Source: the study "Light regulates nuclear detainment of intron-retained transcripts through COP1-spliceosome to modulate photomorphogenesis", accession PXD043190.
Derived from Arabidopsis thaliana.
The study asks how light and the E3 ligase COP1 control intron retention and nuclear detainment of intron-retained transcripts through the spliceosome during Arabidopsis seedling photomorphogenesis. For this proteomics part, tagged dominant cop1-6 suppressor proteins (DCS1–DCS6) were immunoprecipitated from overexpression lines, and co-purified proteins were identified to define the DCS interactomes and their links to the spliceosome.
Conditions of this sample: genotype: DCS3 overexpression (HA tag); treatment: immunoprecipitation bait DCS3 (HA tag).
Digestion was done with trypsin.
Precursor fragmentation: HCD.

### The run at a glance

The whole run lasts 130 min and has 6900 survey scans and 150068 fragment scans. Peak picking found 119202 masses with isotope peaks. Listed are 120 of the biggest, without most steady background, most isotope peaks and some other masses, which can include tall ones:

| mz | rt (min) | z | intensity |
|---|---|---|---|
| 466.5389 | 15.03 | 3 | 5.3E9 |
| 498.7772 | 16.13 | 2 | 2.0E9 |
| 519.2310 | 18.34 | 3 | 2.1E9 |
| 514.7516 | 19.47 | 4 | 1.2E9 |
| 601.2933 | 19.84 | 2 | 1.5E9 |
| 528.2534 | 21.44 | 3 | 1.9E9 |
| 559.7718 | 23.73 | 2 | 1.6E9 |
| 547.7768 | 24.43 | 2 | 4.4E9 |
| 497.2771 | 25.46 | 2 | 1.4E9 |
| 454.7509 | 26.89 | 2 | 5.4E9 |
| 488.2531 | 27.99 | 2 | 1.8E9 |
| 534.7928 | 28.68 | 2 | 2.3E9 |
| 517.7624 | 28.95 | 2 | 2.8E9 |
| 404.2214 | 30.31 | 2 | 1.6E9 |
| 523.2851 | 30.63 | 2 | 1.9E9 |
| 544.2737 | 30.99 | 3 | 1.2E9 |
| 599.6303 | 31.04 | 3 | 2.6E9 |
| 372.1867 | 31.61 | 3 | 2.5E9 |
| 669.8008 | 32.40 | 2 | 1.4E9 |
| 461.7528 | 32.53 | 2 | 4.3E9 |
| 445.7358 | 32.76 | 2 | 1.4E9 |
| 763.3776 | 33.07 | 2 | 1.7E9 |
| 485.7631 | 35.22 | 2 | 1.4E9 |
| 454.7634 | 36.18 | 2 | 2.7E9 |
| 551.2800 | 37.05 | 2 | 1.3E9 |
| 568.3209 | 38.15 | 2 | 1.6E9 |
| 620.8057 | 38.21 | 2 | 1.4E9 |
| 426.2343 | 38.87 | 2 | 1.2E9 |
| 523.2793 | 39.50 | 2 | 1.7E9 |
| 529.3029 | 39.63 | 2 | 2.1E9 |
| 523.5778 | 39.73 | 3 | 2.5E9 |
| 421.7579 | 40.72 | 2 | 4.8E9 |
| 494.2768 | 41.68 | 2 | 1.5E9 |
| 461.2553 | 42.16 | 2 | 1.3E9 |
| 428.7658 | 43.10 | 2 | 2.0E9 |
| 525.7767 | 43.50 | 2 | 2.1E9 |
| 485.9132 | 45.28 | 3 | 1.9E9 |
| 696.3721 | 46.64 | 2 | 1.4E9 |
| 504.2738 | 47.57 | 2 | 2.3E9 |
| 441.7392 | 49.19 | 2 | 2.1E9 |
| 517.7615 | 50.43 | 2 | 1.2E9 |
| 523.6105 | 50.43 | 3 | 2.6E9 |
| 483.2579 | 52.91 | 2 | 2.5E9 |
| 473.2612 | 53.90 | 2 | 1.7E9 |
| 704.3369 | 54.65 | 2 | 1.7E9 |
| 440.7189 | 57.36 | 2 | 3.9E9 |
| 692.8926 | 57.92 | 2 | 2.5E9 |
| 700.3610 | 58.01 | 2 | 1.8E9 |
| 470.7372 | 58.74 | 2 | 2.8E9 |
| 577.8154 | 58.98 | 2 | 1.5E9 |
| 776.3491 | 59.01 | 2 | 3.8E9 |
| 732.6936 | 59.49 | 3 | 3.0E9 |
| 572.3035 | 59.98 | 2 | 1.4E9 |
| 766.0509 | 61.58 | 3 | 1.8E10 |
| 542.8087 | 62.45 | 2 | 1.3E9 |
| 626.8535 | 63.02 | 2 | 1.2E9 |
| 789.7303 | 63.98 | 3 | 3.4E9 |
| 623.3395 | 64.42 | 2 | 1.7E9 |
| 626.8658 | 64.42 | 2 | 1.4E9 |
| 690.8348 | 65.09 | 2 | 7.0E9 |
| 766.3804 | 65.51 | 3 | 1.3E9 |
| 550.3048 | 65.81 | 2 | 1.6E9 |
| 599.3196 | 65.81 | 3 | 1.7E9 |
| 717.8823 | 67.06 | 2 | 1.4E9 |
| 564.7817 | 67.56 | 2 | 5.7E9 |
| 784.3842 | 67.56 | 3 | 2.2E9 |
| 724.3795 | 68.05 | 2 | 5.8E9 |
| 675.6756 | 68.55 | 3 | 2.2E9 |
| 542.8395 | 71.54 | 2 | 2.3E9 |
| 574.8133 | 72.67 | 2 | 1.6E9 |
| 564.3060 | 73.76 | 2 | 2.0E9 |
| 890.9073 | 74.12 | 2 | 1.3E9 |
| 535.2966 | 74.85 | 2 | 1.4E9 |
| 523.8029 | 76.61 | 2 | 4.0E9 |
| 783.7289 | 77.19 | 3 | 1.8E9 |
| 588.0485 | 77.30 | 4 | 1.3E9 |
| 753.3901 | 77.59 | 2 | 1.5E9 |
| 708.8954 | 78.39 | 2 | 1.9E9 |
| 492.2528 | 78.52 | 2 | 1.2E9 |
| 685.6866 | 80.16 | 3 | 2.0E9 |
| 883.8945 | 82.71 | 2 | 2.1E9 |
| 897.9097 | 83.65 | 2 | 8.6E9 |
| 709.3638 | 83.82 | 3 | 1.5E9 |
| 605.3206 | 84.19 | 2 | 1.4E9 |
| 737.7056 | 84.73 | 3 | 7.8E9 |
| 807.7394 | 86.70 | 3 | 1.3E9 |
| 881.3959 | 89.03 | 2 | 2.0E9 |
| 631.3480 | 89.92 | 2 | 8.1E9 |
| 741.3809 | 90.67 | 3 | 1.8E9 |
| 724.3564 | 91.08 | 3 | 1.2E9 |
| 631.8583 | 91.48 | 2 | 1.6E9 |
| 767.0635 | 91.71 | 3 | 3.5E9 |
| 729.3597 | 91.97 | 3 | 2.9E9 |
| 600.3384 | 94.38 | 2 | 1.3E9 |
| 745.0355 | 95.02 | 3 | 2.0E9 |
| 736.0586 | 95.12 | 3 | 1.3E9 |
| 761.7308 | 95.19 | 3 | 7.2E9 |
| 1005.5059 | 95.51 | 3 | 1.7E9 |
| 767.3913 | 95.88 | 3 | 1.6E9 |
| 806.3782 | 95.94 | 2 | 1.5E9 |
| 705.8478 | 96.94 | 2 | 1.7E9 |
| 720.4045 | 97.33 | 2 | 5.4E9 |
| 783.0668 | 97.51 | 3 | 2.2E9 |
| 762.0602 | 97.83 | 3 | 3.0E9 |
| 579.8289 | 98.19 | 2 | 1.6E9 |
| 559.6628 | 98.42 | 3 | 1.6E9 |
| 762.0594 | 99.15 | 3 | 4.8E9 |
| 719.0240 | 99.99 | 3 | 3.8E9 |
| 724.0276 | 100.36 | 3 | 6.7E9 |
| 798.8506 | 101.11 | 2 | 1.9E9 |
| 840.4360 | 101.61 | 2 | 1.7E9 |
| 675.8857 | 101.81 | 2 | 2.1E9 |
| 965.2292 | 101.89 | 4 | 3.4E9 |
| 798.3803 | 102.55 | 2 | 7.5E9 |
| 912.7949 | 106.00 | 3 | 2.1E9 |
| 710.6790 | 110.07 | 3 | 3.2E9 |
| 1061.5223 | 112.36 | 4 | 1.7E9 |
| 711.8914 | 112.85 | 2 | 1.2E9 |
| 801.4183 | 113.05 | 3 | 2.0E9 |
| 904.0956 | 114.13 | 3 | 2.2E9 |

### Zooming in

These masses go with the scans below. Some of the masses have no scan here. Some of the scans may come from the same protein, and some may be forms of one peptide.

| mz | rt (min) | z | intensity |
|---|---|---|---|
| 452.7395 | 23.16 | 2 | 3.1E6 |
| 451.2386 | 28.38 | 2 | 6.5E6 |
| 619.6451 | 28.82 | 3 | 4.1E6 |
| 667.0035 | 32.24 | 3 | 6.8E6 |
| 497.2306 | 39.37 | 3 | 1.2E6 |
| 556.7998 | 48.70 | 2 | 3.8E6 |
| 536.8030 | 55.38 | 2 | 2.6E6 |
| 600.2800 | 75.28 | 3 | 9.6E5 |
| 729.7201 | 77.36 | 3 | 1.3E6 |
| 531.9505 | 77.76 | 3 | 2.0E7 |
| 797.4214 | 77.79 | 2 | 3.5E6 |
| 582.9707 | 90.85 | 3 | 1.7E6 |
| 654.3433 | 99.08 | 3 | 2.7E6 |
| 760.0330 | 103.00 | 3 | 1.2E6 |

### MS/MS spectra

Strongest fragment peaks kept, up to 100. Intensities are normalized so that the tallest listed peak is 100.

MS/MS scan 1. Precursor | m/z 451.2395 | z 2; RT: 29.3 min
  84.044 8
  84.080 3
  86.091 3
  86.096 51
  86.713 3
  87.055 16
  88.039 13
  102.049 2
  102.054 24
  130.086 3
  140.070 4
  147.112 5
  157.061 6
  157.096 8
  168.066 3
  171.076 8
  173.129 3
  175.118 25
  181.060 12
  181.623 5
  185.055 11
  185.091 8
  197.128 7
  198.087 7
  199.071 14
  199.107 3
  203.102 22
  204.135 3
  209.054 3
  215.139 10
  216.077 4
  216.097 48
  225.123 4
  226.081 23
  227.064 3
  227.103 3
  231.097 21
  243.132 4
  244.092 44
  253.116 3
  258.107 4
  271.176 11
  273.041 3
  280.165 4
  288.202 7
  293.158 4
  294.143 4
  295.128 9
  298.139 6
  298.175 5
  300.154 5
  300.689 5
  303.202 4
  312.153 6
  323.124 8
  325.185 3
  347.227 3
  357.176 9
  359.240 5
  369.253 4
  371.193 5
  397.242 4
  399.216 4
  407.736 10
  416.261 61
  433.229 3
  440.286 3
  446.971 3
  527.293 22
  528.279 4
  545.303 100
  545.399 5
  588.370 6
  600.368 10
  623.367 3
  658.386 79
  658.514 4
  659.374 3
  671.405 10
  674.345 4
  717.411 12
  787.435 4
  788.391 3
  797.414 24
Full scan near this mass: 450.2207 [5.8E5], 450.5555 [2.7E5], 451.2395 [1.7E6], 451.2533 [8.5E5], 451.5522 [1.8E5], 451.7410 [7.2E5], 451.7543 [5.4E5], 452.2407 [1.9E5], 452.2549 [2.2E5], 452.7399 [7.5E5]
Candidate: NEIEGAIR
How sure: 0.99
From: UDP-glycosyltransferase 76C5 (UGT76C5, Q9FI97)
Marked peaks: imm E-H2O (84.044), imm L/I (86.096), a1 (87.055), imm E (102.054), y1 (175.118), EI-CO internal (215.139), a2 (216.097), EI-H2O internal (225.123), b2-H2O (226.081), b2-NH3 (227.064), EI internal (243.132), b2 (244.092), EGA internal (258.107), y2-NH3 (271.176), y2 (288.202), IEG internal (300.154), b3 (357.176), y3 (359.240), IEGA internal (371.193), y4 (416.261), y5-H2O (527.293), y5-NH3 (528.279), y5 (545.303), y6 (658.386), y7 (787.435)

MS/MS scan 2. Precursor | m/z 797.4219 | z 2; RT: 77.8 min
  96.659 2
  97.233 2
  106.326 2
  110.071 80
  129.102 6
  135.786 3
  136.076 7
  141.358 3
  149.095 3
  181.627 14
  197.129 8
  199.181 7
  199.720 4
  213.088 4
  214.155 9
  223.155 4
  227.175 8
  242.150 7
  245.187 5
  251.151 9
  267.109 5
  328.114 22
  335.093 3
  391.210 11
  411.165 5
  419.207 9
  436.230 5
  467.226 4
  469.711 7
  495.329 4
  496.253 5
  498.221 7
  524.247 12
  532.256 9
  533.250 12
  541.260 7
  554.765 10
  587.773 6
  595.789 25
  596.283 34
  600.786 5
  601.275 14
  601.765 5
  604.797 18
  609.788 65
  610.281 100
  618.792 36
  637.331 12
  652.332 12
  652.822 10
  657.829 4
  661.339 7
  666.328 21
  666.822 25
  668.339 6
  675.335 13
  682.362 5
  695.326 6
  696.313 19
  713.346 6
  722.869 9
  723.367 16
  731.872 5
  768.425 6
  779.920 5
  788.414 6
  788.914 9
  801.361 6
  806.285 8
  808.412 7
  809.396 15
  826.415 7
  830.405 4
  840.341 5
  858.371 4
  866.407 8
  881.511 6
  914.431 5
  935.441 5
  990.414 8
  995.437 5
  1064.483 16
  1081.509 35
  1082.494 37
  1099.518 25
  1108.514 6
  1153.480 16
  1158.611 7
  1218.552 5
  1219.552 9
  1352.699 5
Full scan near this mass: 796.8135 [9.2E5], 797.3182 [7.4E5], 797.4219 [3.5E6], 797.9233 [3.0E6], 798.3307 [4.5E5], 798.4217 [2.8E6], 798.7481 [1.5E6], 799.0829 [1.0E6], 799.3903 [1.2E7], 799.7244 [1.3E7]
Candidate: QLGHNYIGSEHLLL
How sure: 0.99
From: Chaperone protein ClpC1, chloroplastic (CLPC1, Q9FI56) (or a close relative)
Marked peaks: imm H (110.071), imm Y (136.076), a2 (214.155), HL-CO internal (223.155), y2-H2O (227.175), b2 (242.150), y2 (245.187), HL internal (251.151), EH internal (267.109), GSEH internal (411.165), b4-NH3 (419.207), b4 (436.230), SEHL internal (467.226), y4 (495.329), b5-H2O (532.256), b5-NH3 (533.250), b10-H2O^2 (541.260), b11-H2O^2 (609.788), b11-NH3^2 (610.281), b11^2 (618.792), b12-H2O^2 (666.328), b12-NH3^2 (666.822), y12-NH3^2 (668.339), b12^2 (675.335), b6-H2O (695.326), b6-NH3 (696.313), b6 (713.346), b13-H2O^2 (722.869), b13-NH3^2 (723.367), b13^2 (731.872), y7 (768.425), precursor-H2O^2 (788.414), precursor-NH3^2 (788.914), b7-H2O (808.412), b7-NH3 (809.396), b7 (826.415), b8-NH3 (866.407), y8 (881.511), b10-H2O (1081.509), b10-NH3 (1082.494), b10 (1099.518), y10 (1158.611), b11-H2O (1218.552), b11-NH3 (1219.552), y12 (1352.699)

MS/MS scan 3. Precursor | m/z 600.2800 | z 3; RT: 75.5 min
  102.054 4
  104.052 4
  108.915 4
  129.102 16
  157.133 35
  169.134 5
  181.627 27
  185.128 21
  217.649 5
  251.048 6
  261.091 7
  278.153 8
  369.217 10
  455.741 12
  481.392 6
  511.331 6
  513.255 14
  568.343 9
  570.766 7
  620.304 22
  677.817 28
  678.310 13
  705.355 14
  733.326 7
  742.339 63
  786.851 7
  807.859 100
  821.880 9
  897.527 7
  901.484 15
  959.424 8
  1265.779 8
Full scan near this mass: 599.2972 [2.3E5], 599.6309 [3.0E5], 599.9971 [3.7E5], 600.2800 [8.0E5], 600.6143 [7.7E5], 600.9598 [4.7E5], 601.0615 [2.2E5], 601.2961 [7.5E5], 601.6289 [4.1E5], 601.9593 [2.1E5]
Candidate: ALMEDVDDSLRESYR
How sure: 0.99
From: F14J16.8 (Q9LG29)
Marked peaks: imm E (102.054), imm M (104.052), a2 (157.133), b2 (185.128), ME internal (261.091), y7^2 (455.741), y8^2 (513.255), y9^2 (570.766), y10^2 (620.304), y11^2 (677.817), y12^2 (742.339), y13^2 (807.859)

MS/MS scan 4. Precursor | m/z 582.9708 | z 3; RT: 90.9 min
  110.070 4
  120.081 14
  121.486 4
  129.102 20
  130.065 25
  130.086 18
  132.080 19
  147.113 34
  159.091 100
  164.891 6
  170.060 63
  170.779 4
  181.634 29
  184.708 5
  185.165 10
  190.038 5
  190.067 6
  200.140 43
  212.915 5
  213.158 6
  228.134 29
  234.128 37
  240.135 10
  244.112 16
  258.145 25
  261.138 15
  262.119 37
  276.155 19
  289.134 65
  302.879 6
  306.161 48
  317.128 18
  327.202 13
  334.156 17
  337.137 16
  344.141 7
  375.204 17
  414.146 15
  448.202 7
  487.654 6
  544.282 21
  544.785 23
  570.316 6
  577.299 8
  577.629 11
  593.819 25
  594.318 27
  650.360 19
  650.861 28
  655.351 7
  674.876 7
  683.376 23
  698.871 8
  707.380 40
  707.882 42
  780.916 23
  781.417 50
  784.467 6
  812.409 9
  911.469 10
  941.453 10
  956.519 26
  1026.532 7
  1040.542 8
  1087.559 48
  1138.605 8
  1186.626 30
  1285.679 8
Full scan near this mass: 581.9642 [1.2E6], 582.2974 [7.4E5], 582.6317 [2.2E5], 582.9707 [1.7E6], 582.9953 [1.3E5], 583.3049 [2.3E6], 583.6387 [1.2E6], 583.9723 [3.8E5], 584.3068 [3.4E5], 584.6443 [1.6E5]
Candidate: WFNLVMGDRPAALEK
How sure: 0.99
From: Autophagy-related protein 13a (ATG13A, Q9SCK0)
Marked peaks: imm F (120.081), y1-H2O (129.102), y1-NH3 (130.086), y1 (147.113), imm W (159.091), PAA internal (240.135), y2-H2O (258.145), y2 (276.155), a2 (306.161), NLV internal (327.202), b2 (334.156), FNL internal (375.204), b3 (448.202), y10^2 (544.282), y10^2 M+1 (544.785), precursor-NH3^3 (577.299), precursor-NH3^3 M+1 (577.629), y11^2 (593.819), y11^2 M+1 (594.318), y12^2 (650.360), y12^2 M+1 (650.861), y13-NH3^2 (698.871), y13^2 (707.380), y13^2 M+1 (707.882), y14^2 (780.916), y7 (784.467), y9 (956.519), y10 (1087.559), y11 (1186.626)

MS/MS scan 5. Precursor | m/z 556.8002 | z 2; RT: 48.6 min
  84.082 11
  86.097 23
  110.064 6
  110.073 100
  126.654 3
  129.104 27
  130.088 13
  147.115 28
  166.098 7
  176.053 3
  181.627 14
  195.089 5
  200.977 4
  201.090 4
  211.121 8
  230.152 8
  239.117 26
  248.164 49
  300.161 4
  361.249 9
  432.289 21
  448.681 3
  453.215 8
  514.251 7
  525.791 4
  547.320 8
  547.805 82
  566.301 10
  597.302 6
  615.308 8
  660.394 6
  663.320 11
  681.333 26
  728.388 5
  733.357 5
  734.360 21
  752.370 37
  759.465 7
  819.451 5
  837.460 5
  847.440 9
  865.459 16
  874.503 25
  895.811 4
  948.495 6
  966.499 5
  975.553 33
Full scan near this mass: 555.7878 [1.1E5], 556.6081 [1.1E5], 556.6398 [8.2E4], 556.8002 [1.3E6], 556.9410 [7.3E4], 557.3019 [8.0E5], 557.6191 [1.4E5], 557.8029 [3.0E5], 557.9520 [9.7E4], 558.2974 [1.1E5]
Candidate: HTDVLDAITK
How sure: 0.99
From: Phosphoenolpyruvate carboxylase 3 (PPC3, Q84VW9)
Marked peaks: imm K-NH3 (84.082), imm L/I (86.097), imm H (110.073), y1-H2O (129.104), y1-NH3 (130.088), y1 (147.115), a2 (211.121), y2-H2O (230.152), b2 (239.117), y2 (248.164), LDA internal (300.161), y3 (361.249), y4 (432.289), b4 (453.215), y5 (547.320), precursor-H2O^2 (547.805), b5 (566.301), y6 (660.394), b6-H2O (663.320), b6 (681.333), b7-H2O (734.360), b7 (752.370), y7 (759.465), a8 (837.460), b8-H2O (847.440), b8 (865.459), y8 (874.503), b9-H2O (948.495), b9 (966.499), y9 (975.553)

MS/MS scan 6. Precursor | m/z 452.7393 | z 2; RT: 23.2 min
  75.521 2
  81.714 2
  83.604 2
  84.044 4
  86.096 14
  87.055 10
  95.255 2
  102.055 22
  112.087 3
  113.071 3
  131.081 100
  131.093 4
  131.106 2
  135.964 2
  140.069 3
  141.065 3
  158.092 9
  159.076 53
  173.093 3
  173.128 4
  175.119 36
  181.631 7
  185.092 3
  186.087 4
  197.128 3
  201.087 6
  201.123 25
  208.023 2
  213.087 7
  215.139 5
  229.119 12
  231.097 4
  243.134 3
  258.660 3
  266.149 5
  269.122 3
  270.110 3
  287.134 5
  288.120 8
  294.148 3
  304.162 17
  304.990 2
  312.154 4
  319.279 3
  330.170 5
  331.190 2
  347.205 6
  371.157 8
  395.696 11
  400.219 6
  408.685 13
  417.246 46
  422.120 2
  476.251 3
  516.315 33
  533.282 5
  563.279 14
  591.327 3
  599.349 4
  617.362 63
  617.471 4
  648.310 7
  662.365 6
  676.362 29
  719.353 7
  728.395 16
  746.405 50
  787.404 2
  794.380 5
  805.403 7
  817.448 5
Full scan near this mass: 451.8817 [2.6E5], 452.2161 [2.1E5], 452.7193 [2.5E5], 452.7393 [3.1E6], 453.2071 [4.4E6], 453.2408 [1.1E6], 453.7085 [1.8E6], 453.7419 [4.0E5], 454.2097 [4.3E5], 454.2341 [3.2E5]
Candidate: SAETVIER
How sure: 0.99
From: Autophagy-related protein 13a (ATG13A, Q9SCK0)
Marked peaks: imm E-H2O (84.044), imm L/I (86.096), imm E (102.055), imm R-NH3 (112.087), a2 (131.081), b2-H2O (141.065), y1-NH3 (158.092), b2 (159.076), AE-CO internal (173.093), TV-CO internal (173.128), y1 (175.119), AE internal (201.087), TV internal (201.123), ET-H2O internal (213.087), IE-CO internal (215.139), ET internal (231.097), IE internal (243.134), y4^2 (258.660), b3-H2O (270.110), y2-NH3 (287.134), b3 (288.120), y2 (304.162), b4-H2O (371.157), y3-NH3 (400.219), y3 (417.246), y4 (516.315), y5-H2O (599.349), y5 (617.362), y6-H2O (728.395), y6 (746.405), y7 (817.448)

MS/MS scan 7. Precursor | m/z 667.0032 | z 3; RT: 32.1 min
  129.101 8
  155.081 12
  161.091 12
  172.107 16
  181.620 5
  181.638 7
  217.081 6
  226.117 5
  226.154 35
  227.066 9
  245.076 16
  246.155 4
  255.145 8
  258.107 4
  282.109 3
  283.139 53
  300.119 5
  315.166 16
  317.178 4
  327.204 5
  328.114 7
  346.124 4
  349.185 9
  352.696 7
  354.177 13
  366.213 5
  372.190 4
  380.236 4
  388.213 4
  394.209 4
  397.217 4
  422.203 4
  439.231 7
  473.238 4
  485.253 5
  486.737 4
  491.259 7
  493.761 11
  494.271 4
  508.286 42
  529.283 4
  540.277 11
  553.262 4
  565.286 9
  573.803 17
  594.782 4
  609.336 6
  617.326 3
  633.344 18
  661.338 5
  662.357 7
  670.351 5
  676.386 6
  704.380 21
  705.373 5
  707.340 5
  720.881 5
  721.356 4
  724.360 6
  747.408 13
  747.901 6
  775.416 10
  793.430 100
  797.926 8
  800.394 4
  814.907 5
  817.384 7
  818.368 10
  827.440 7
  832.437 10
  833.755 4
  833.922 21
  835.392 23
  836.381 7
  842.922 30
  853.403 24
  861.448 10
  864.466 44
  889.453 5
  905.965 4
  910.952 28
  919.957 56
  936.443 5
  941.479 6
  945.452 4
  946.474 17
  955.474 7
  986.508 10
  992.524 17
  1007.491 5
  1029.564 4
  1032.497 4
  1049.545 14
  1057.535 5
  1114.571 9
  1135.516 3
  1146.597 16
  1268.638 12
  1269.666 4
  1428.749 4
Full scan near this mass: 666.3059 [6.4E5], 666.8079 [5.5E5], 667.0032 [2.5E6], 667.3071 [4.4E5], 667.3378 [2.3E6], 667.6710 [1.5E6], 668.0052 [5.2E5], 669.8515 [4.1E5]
Candidate: EDTPKPGQPGQAPRPAGPGAA
How sure: 0.99
From: Small ribosomal subunit protein eS26y (RPS26A, P49206) (or a close relative)
Marked peaks: PG internal (155.081), y2 (161.091), a2 (217.081), QP internal (226.117), PK internal (226.154), b2-H2O (227.066), b2 (245.076), PGQ internal (283.139), y4 (315.166), TPK internal (327.204), b3-H2O (328.114), b3 (346.124), PGQA internal (354.177), y5 (372.190), y9^2 (397.217), PKPGQ internal (508.286), y7 (540.277), b5-H2O (553.262), y13-NH3^2 (565.286), y13^2 (573.803), b12-H2O^2 (594.782), b7-H2O (707.340), b14-H2O^2 (721.356), y9 (793.430), y18^2 (827.440), b17-H2O^2 (833.922), b8-H2O (835.392), b8-NH3 (836.381), b17^2 (842.922), b8 (853.403), y10 (864.466), b19-H2O^2 (910.952), b19^2 (919.957), b20-H2O^2 (946.474), b20^2 (955.474), y11 (992.524), y12 (1049.545), y13 (1146.597)

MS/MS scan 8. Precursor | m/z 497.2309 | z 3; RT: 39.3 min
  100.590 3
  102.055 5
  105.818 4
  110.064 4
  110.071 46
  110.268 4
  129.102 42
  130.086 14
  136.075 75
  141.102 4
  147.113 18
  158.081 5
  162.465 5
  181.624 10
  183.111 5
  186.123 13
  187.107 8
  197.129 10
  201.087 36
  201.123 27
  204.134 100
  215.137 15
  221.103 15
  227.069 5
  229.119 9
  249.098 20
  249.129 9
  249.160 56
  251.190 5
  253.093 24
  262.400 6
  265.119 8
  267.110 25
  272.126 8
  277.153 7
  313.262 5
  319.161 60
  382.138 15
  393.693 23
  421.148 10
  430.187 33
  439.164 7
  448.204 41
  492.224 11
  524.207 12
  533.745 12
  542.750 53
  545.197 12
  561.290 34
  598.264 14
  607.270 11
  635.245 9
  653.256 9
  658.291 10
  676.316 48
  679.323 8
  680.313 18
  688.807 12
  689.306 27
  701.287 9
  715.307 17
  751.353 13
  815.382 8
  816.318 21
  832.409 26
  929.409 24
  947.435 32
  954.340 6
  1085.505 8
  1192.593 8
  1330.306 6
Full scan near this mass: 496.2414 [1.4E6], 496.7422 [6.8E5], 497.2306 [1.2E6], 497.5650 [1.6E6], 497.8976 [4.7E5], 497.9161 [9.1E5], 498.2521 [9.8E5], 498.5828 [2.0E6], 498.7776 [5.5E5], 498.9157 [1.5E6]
Candidate: LYEHDGVDLEDGK
How sure: 0.99
From: GDP-mannose transporter GONST1 (GONST1, Q941R4)
Marked peaks: imm E (102.055), imm H (110.071), y1-H2O (129.102), y1-NH3 (130.086), imm Y (136.075), y1 (147.113), y2-H2O (186.123), y2-NH3 (187.107), DL-CO internal (201.123), y2 (204.134), DL internal (229.119), EH-H2O internal (249.098), a2 (249.160), HD internal (253.093), EH internal (267.110), DGV internal (272.126), b2 (277.153), y3 (319.161), EHD internal (382.138), y4 (448.204), y10-H2O^2 (533.745), y10^2 (542.750), YEHD internal (545.197), y5 (561.290), y11-H2O^2 (598.264), y11^2 (607.270), b5 (658.291), y6 (676.316), y12^2 (688.807), b6 (715.307), y8-NH3 (815.382), y8 (832.409), b8 (929.409), y9 (947.435)

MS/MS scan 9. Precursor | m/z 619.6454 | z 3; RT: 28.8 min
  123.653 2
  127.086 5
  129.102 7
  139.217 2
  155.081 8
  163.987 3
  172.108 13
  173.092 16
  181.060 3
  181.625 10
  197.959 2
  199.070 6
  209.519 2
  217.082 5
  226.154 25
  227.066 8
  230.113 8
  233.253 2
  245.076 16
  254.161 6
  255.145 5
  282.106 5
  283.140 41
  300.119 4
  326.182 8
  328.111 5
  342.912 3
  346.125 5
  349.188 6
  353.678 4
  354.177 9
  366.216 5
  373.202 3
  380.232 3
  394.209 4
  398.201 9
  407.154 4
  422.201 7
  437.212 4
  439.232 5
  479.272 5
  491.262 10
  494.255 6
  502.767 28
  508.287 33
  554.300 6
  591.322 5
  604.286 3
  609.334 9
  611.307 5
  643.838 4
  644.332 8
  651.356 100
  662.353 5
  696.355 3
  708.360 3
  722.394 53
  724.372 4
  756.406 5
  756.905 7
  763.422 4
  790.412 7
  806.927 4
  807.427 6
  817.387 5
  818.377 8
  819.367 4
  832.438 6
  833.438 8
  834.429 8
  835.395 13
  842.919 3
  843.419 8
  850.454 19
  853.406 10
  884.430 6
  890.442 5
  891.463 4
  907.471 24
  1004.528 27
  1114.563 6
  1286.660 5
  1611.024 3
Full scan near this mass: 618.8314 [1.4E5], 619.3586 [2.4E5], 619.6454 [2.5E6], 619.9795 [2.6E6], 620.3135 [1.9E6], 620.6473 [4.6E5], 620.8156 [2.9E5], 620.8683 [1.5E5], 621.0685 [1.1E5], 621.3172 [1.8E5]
Against scan 7, this peptide measures about 142.07 Da lighter. The peaks in common include scan 7's b2, b3, b8 and b17^2. Shifted by that mass, divided by the ion's charge: scan 7's y4 to 173.092 (y2 here), y5 to 230.113 (y3 here), y7 to 398.201 (y5 here), y9 to 651.356 (y7 here), y9^2 to 326.182 (y7^2 here).
Candidate: EDTPKPGQPGQAPRPAGPG
How sure: 0.99
From: Small ribosomal subunit protein eS26y (RPS26A, P49206) (or a close relative)
Marked peaks: y2-H2O (155.081), y2 (173.092), a2 (217.082), PK internal (226.154), b2-H2O (227.066), y3 (230.113), b2 (245.076), PR internal (254.161), y4-H2O (283.140), y7^2 (326.182), b3-H2O (328.111), b3 (346.125), b7-H2O^2 (354.177), y5 (398.201), PGQPG internal (437.212), PRPAG internal (479.272), y11-NH3^2 (494.255), y11^2 (502.767), PKPGQ internal (508.287), y6 (554.300), y14^2 (643.838), y7 (651.356), y8 (722.394), y16^2 (756.406), y16^2 M+1 (756.905), y17^2 (806.927), y17^2 M+1 (807.427), b8-H2O (835.395), b17^2 (842.919), y9 (850.454), b8 (853.406), y10-NH3 (890.442), y10 (907.471), y11 (1004.528), y14 (1286.660)

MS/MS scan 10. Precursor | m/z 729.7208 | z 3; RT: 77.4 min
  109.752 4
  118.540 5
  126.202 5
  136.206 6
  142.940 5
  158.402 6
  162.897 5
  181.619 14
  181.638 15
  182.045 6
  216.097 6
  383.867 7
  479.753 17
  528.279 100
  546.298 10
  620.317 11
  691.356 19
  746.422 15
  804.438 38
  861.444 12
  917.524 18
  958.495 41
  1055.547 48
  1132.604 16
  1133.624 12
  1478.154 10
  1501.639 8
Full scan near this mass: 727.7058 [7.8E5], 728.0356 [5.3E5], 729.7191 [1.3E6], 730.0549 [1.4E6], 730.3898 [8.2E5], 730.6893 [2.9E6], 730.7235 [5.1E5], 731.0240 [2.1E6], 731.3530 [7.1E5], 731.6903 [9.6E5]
Candidate: GGGPTHLAILSQPPDTVNGSLR
How sure: 0.90
From: Phosphoenolpyruvate carboxylase 3 (PPC3, Q84VW9)
Marked peaks: SQ internal (216.097), y9^2 (479.753), y10^2 (528.279), y5 (546.298), b7 (620.317), b8 (691.356), y7 (746.422), b9 (804.438), y8 (861.444), b10 (917.524), y9 (958.495), y10 (1055.547), b12 (1132.604)

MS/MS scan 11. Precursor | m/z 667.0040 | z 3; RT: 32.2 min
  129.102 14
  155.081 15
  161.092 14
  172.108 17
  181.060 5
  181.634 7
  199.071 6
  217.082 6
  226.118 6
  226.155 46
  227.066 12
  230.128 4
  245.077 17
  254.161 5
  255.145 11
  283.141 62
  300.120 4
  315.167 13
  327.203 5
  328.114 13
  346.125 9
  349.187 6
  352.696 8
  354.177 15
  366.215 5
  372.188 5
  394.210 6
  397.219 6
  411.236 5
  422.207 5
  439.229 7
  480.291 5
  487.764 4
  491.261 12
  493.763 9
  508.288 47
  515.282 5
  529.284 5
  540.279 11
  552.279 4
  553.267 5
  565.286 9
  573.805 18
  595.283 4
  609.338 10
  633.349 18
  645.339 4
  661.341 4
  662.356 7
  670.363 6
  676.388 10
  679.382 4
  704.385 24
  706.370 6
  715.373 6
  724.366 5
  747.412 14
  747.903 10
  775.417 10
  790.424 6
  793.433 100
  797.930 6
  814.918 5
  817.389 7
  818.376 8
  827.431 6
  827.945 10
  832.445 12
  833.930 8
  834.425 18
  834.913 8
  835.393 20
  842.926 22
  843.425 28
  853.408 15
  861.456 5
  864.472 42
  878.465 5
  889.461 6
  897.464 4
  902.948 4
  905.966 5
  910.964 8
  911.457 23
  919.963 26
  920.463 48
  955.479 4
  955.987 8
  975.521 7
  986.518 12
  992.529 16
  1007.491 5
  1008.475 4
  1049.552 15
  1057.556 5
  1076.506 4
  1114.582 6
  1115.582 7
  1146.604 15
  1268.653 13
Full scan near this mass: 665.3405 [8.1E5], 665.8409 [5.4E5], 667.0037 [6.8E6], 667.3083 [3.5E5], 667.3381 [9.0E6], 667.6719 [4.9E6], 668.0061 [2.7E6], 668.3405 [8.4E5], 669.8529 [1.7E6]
Same precursor as scan 7 and at about the same time. Recurring here: that scan's y7, y9, y9^2, y10, y11, y12, y13 and y13^2.
Candidate: EDTPKPGQPGQAPRPAGPGAA
How sure: 0.99
From: Small ribosomal subunit protein eS26y (RPS26A, P49206) (or a close relative)
Marked peaks: PG internal (155.081), y2 (161.092), a2 (217.082), QP internal (226.118), PK internal (226.155), b2-H2O (227.066), b2 (245.077), PR internal (254.161), PGQ internal (283.141), y4 (315.167), TPK internal (327.203), b3-H2O (328.114), b3 (346.125), PGQA internal (354.177), y5 (372.188), y9^2 (397.219), KPGQ internal (411.236), PKPGQ internal (508.288), y7 (540.279), b5-H2O (553.267), y13^2 (573.805), b12-NH3^2 (595.283), y9 (793.433), b8-H2O (835.393), b17^2 (842.926), b17^2 M+1 (843.425), b8 (853.408), y10 (864.472), b19-H2O^2 (910.964), b19-NH3^2 (911.457), b19^2 (919.963), b19^2 M+1 (920.463), b20^2 (955.479), b20^2 M+1 (955.987), y11 (992.529), b10 (1007.491), y12 (1049.552), y13 (1146.604)

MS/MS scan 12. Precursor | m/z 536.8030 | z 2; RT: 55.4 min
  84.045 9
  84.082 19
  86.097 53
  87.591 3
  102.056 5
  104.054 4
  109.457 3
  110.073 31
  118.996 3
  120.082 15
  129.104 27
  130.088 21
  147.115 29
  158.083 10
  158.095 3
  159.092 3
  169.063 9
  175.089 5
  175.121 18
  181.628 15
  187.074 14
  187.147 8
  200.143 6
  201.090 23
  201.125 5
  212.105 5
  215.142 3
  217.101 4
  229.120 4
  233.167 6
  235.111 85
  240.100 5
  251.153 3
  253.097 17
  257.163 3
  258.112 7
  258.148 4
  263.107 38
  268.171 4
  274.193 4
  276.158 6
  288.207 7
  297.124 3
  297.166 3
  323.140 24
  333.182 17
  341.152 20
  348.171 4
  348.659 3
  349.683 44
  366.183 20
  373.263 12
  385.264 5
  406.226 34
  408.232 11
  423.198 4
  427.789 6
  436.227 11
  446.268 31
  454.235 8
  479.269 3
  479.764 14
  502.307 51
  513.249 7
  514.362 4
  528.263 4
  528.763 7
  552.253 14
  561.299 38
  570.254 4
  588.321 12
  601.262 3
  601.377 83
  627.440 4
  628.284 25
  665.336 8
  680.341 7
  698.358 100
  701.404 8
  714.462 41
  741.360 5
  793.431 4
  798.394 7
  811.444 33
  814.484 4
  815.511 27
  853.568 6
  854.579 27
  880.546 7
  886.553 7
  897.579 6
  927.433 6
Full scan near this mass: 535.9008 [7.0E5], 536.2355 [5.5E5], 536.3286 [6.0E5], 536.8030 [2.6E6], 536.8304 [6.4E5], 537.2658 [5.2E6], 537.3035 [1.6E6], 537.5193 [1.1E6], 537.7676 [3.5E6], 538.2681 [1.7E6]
Candidate: EGATLVEVVR
How sure: 0.99
From: NAD-dependent malic enzyme 1, mitochondrial (NAD-ME1, Q9SIU0)
Marked peaks: imm E-H2O (84.045), imm L/I (86.097), a1 (102.056), y1-NH3 (158.095), b2-H2O (169.063), y1 (175.121), b2 (187.074), b3-H2O (240.100), y2-NH3 (257.163), b3 (258.112), y2 (274.193), b4-H2O (341.152), y3 (373.263), b5-H2O (454.235), y4 (502.307), y5 (601.377), y6 (714.462), y7 (815.511), y8 (886.553)
Probable second peptide in the scan: DFIHDIGEK [z=2] - y1 (147.115), b2 (263.107), y2 (276.158), y3 (333.182), y4 (446.268), y5 (561.299), b5 (628.284), y6 (698.358), b7 (798.394), y7 (811.444), b8 (927.433)

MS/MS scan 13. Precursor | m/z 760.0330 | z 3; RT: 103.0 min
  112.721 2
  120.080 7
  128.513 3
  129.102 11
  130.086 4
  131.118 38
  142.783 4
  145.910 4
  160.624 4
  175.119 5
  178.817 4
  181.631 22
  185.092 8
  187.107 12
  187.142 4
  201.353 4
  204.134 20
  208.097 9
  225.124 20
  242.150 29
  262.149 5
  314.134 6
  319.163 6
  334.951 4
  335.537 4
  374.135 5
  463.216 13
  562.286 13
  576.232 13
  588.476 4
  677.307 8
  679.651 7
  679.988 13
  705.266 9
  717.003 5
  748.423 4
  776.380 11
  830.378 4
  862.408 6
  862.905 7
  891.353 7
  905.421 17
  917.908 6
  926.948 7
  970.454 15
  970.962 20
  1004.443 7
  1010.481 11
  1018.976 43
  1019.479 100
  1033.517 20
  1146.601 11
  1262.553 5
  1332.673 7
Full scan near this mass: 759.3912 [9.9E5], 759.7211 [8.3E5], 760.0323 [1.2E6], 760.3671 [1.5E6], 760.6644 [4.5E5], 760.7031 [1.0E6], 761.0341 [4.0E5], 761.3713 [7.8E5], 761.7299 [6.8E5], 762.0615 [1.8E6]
Candidate: LQPSEFDEWIKEVDVGSDGK
How sure: 0.99
From: Probable calcium-binding protein CML14 (CML14, Q8VZ50)
Marked peaks: imm F (120.080), y1-H2O (129.102), y1-NH3 (130.086), PS internal (185.092), y2-NH3 (187.107), y2 (204.134), b2-NH3 (225.124), b2 (242.150), PSE internal (314.134), y3 (319.163), y5 (463.216), y6 (562.286), PSEFD internal (576.232), y7 (677.307), y18^3 (679.651), y18^3 M+1 (679.988), y8 (776.380), y15^2 (862.408), y15^2 M+1 (862.905), y9 (905.421), y16^2 (926.948), y17^2 (970.454), y17^2 M+1 (970.962), y18-NH3^2 (1010.481), y18^2 (1018.976), y18^2 M+1 (1019.479), y10 (1033.517), y11 (1146.601), y12 (1332.673)

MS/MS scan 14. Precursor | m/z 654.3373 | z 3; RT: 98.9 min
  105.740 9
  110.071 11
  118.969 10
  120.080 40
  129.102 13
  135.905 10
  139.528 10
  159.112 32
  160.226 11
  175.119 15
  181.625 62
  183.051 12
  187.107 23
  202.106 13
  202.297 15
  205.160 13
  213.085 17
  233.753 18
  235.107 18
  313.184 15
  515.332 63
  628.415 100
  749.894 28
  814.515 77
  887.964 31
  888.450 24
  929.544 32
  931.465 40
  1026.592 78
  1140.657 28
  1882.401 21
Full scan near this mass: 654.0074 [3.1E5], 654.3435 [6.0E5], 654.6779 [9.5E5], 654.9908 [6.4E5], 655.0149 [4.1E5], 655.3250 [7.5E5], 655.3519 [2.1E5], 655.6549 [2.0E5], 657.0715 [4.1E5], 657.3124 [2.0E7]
Candidate: VSFEDKDNPDSVLNLLR
How sure: 0.99
From: Mitochondrial transcription termination factor family protein (AXX17_At1g55220, A0A178WFG8)
Marked peaks: imm F (120.080), a2 (159.112), y1 (175.119), b2 (187.107), SF internal (235.107), y4 (515.332), y5 (628.415), y13^2 (749.894), y7 (814.515), y15^2 (887.964), y8 (929.544), y16^2 (931.465), y9 (1026.592), y10 (1140.657)

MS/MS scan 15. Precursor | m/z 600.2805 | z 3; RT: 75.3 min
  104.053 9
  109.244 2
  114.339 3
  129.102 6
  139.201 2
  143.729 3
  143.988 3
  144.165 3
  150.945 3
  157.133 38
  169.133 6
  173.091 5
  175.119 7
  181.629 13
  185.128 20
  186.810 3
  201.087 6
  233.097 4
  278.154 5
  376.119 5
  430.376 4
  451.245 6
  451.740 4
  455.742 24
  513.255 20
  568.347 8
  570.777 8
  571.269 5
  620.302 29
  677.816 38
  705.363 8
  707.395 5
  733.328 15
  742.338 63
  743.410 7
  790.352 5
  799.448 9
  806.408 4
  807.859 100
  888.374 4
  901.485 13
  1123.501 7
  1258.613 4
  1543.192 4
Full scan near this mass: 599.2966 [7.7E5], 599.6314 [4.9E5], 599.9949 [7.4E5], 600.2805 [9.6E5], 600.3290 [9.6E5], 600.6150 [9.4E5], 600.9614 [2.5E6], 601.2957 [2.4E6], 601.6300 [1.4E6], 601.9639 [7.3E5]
Same precursor as scan 3 and at about the same time. The peaks in common include that scan's b2, y7^2, y8^2, y10^2, y11^2, y12^2 and y13^2.
Candidate: ALMEDVDDSLRESYR
How sure: 0.99
From: F14J16.8 (Q9LG29)
Marked peaks: imm M (104.053), a2 (157.133), y1 (175.119), b2 (185.128), MED internal (376.119), y7^2 (455.742), y8^2 (513.255), y10^2 (620.302), y11^2 (677.816), y12-H2O^2 (733.328), y12^2 (742.338), y13^2 (807.859), y9-NH3 (1123.501)

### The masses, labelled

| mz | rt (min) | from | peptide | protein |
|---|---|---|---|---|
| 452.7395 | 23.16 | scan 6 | SAETVIER | ATG13A |
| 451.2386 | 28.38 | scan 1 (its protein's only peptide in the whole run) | NEIEGAIR | UGT76C5 (rests on one peptide) |
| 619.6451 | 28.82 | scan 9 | EDTPKPGQPGQAPRPAGPG | RPS26A (or a close relative) |
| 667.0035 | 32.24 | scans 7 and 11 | EDTPKPGQPGQAPRPAGPGAA | RPS26A (or a close relative) |
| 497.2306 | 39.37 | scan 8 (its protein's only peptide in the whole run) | LYEHDGVDLEDGK | GONST1 (rests on one peptide) |
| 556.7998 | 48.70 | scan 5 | HTDVLDAITK | PPC3 |
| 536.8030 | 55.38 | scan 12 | EGATLVEVVR | NAD-ME1 |
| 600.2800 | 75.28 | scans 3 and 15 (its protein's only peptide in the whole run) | ALMEDVDDSLRESYR | F14J16.8 (Q9LG29) (rests on one peptide) |
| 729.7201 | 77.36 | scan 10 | GGGPTHLAILSQPPDTVNGSLR | PPC3 |
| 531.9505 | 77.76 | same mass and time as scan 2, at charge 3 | QLGHNYIGSEHLLL | CLPC1 (or a close relative) |
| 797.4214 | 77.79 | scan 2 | QLGHNYIGSEHLLL | CLPC1 (or a close relative) |
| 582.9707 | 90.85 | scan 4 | WFNLVMGDRPAALEK | ATG13A |
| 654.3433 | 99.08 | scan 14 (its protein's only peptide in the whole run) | VSFEDKDNPDSVLNLLR | Mitochondrial transcription termination factor family protein (A0A178WFG8) (rests on one peptide) |
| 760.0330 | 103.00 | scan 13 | LQPSEFDEWIKEVDVGSDGK | CML14 |

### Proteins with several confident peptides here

- Scans 4 and 6: 2 peptides of Autophagy-related protein 13a (ATG13A, Q9SCK0). These scans cover residues 58-72 and 112-119 of its 603 residues.
- Scans 5 and 10: 2 peptides of Phosphoenolpyruvate carboxylase 3 (PPC3, Q84VW9). These scans cover residues 458-467 and 645-666 of its 968 residues.
- Scans 7, 9 and 11: 2 peptides of Small ribosomal subunit protein eS26y (RPS26A, P49206). These scans cover residues 106-126 of its 131 residues. Each could also come from a close relative.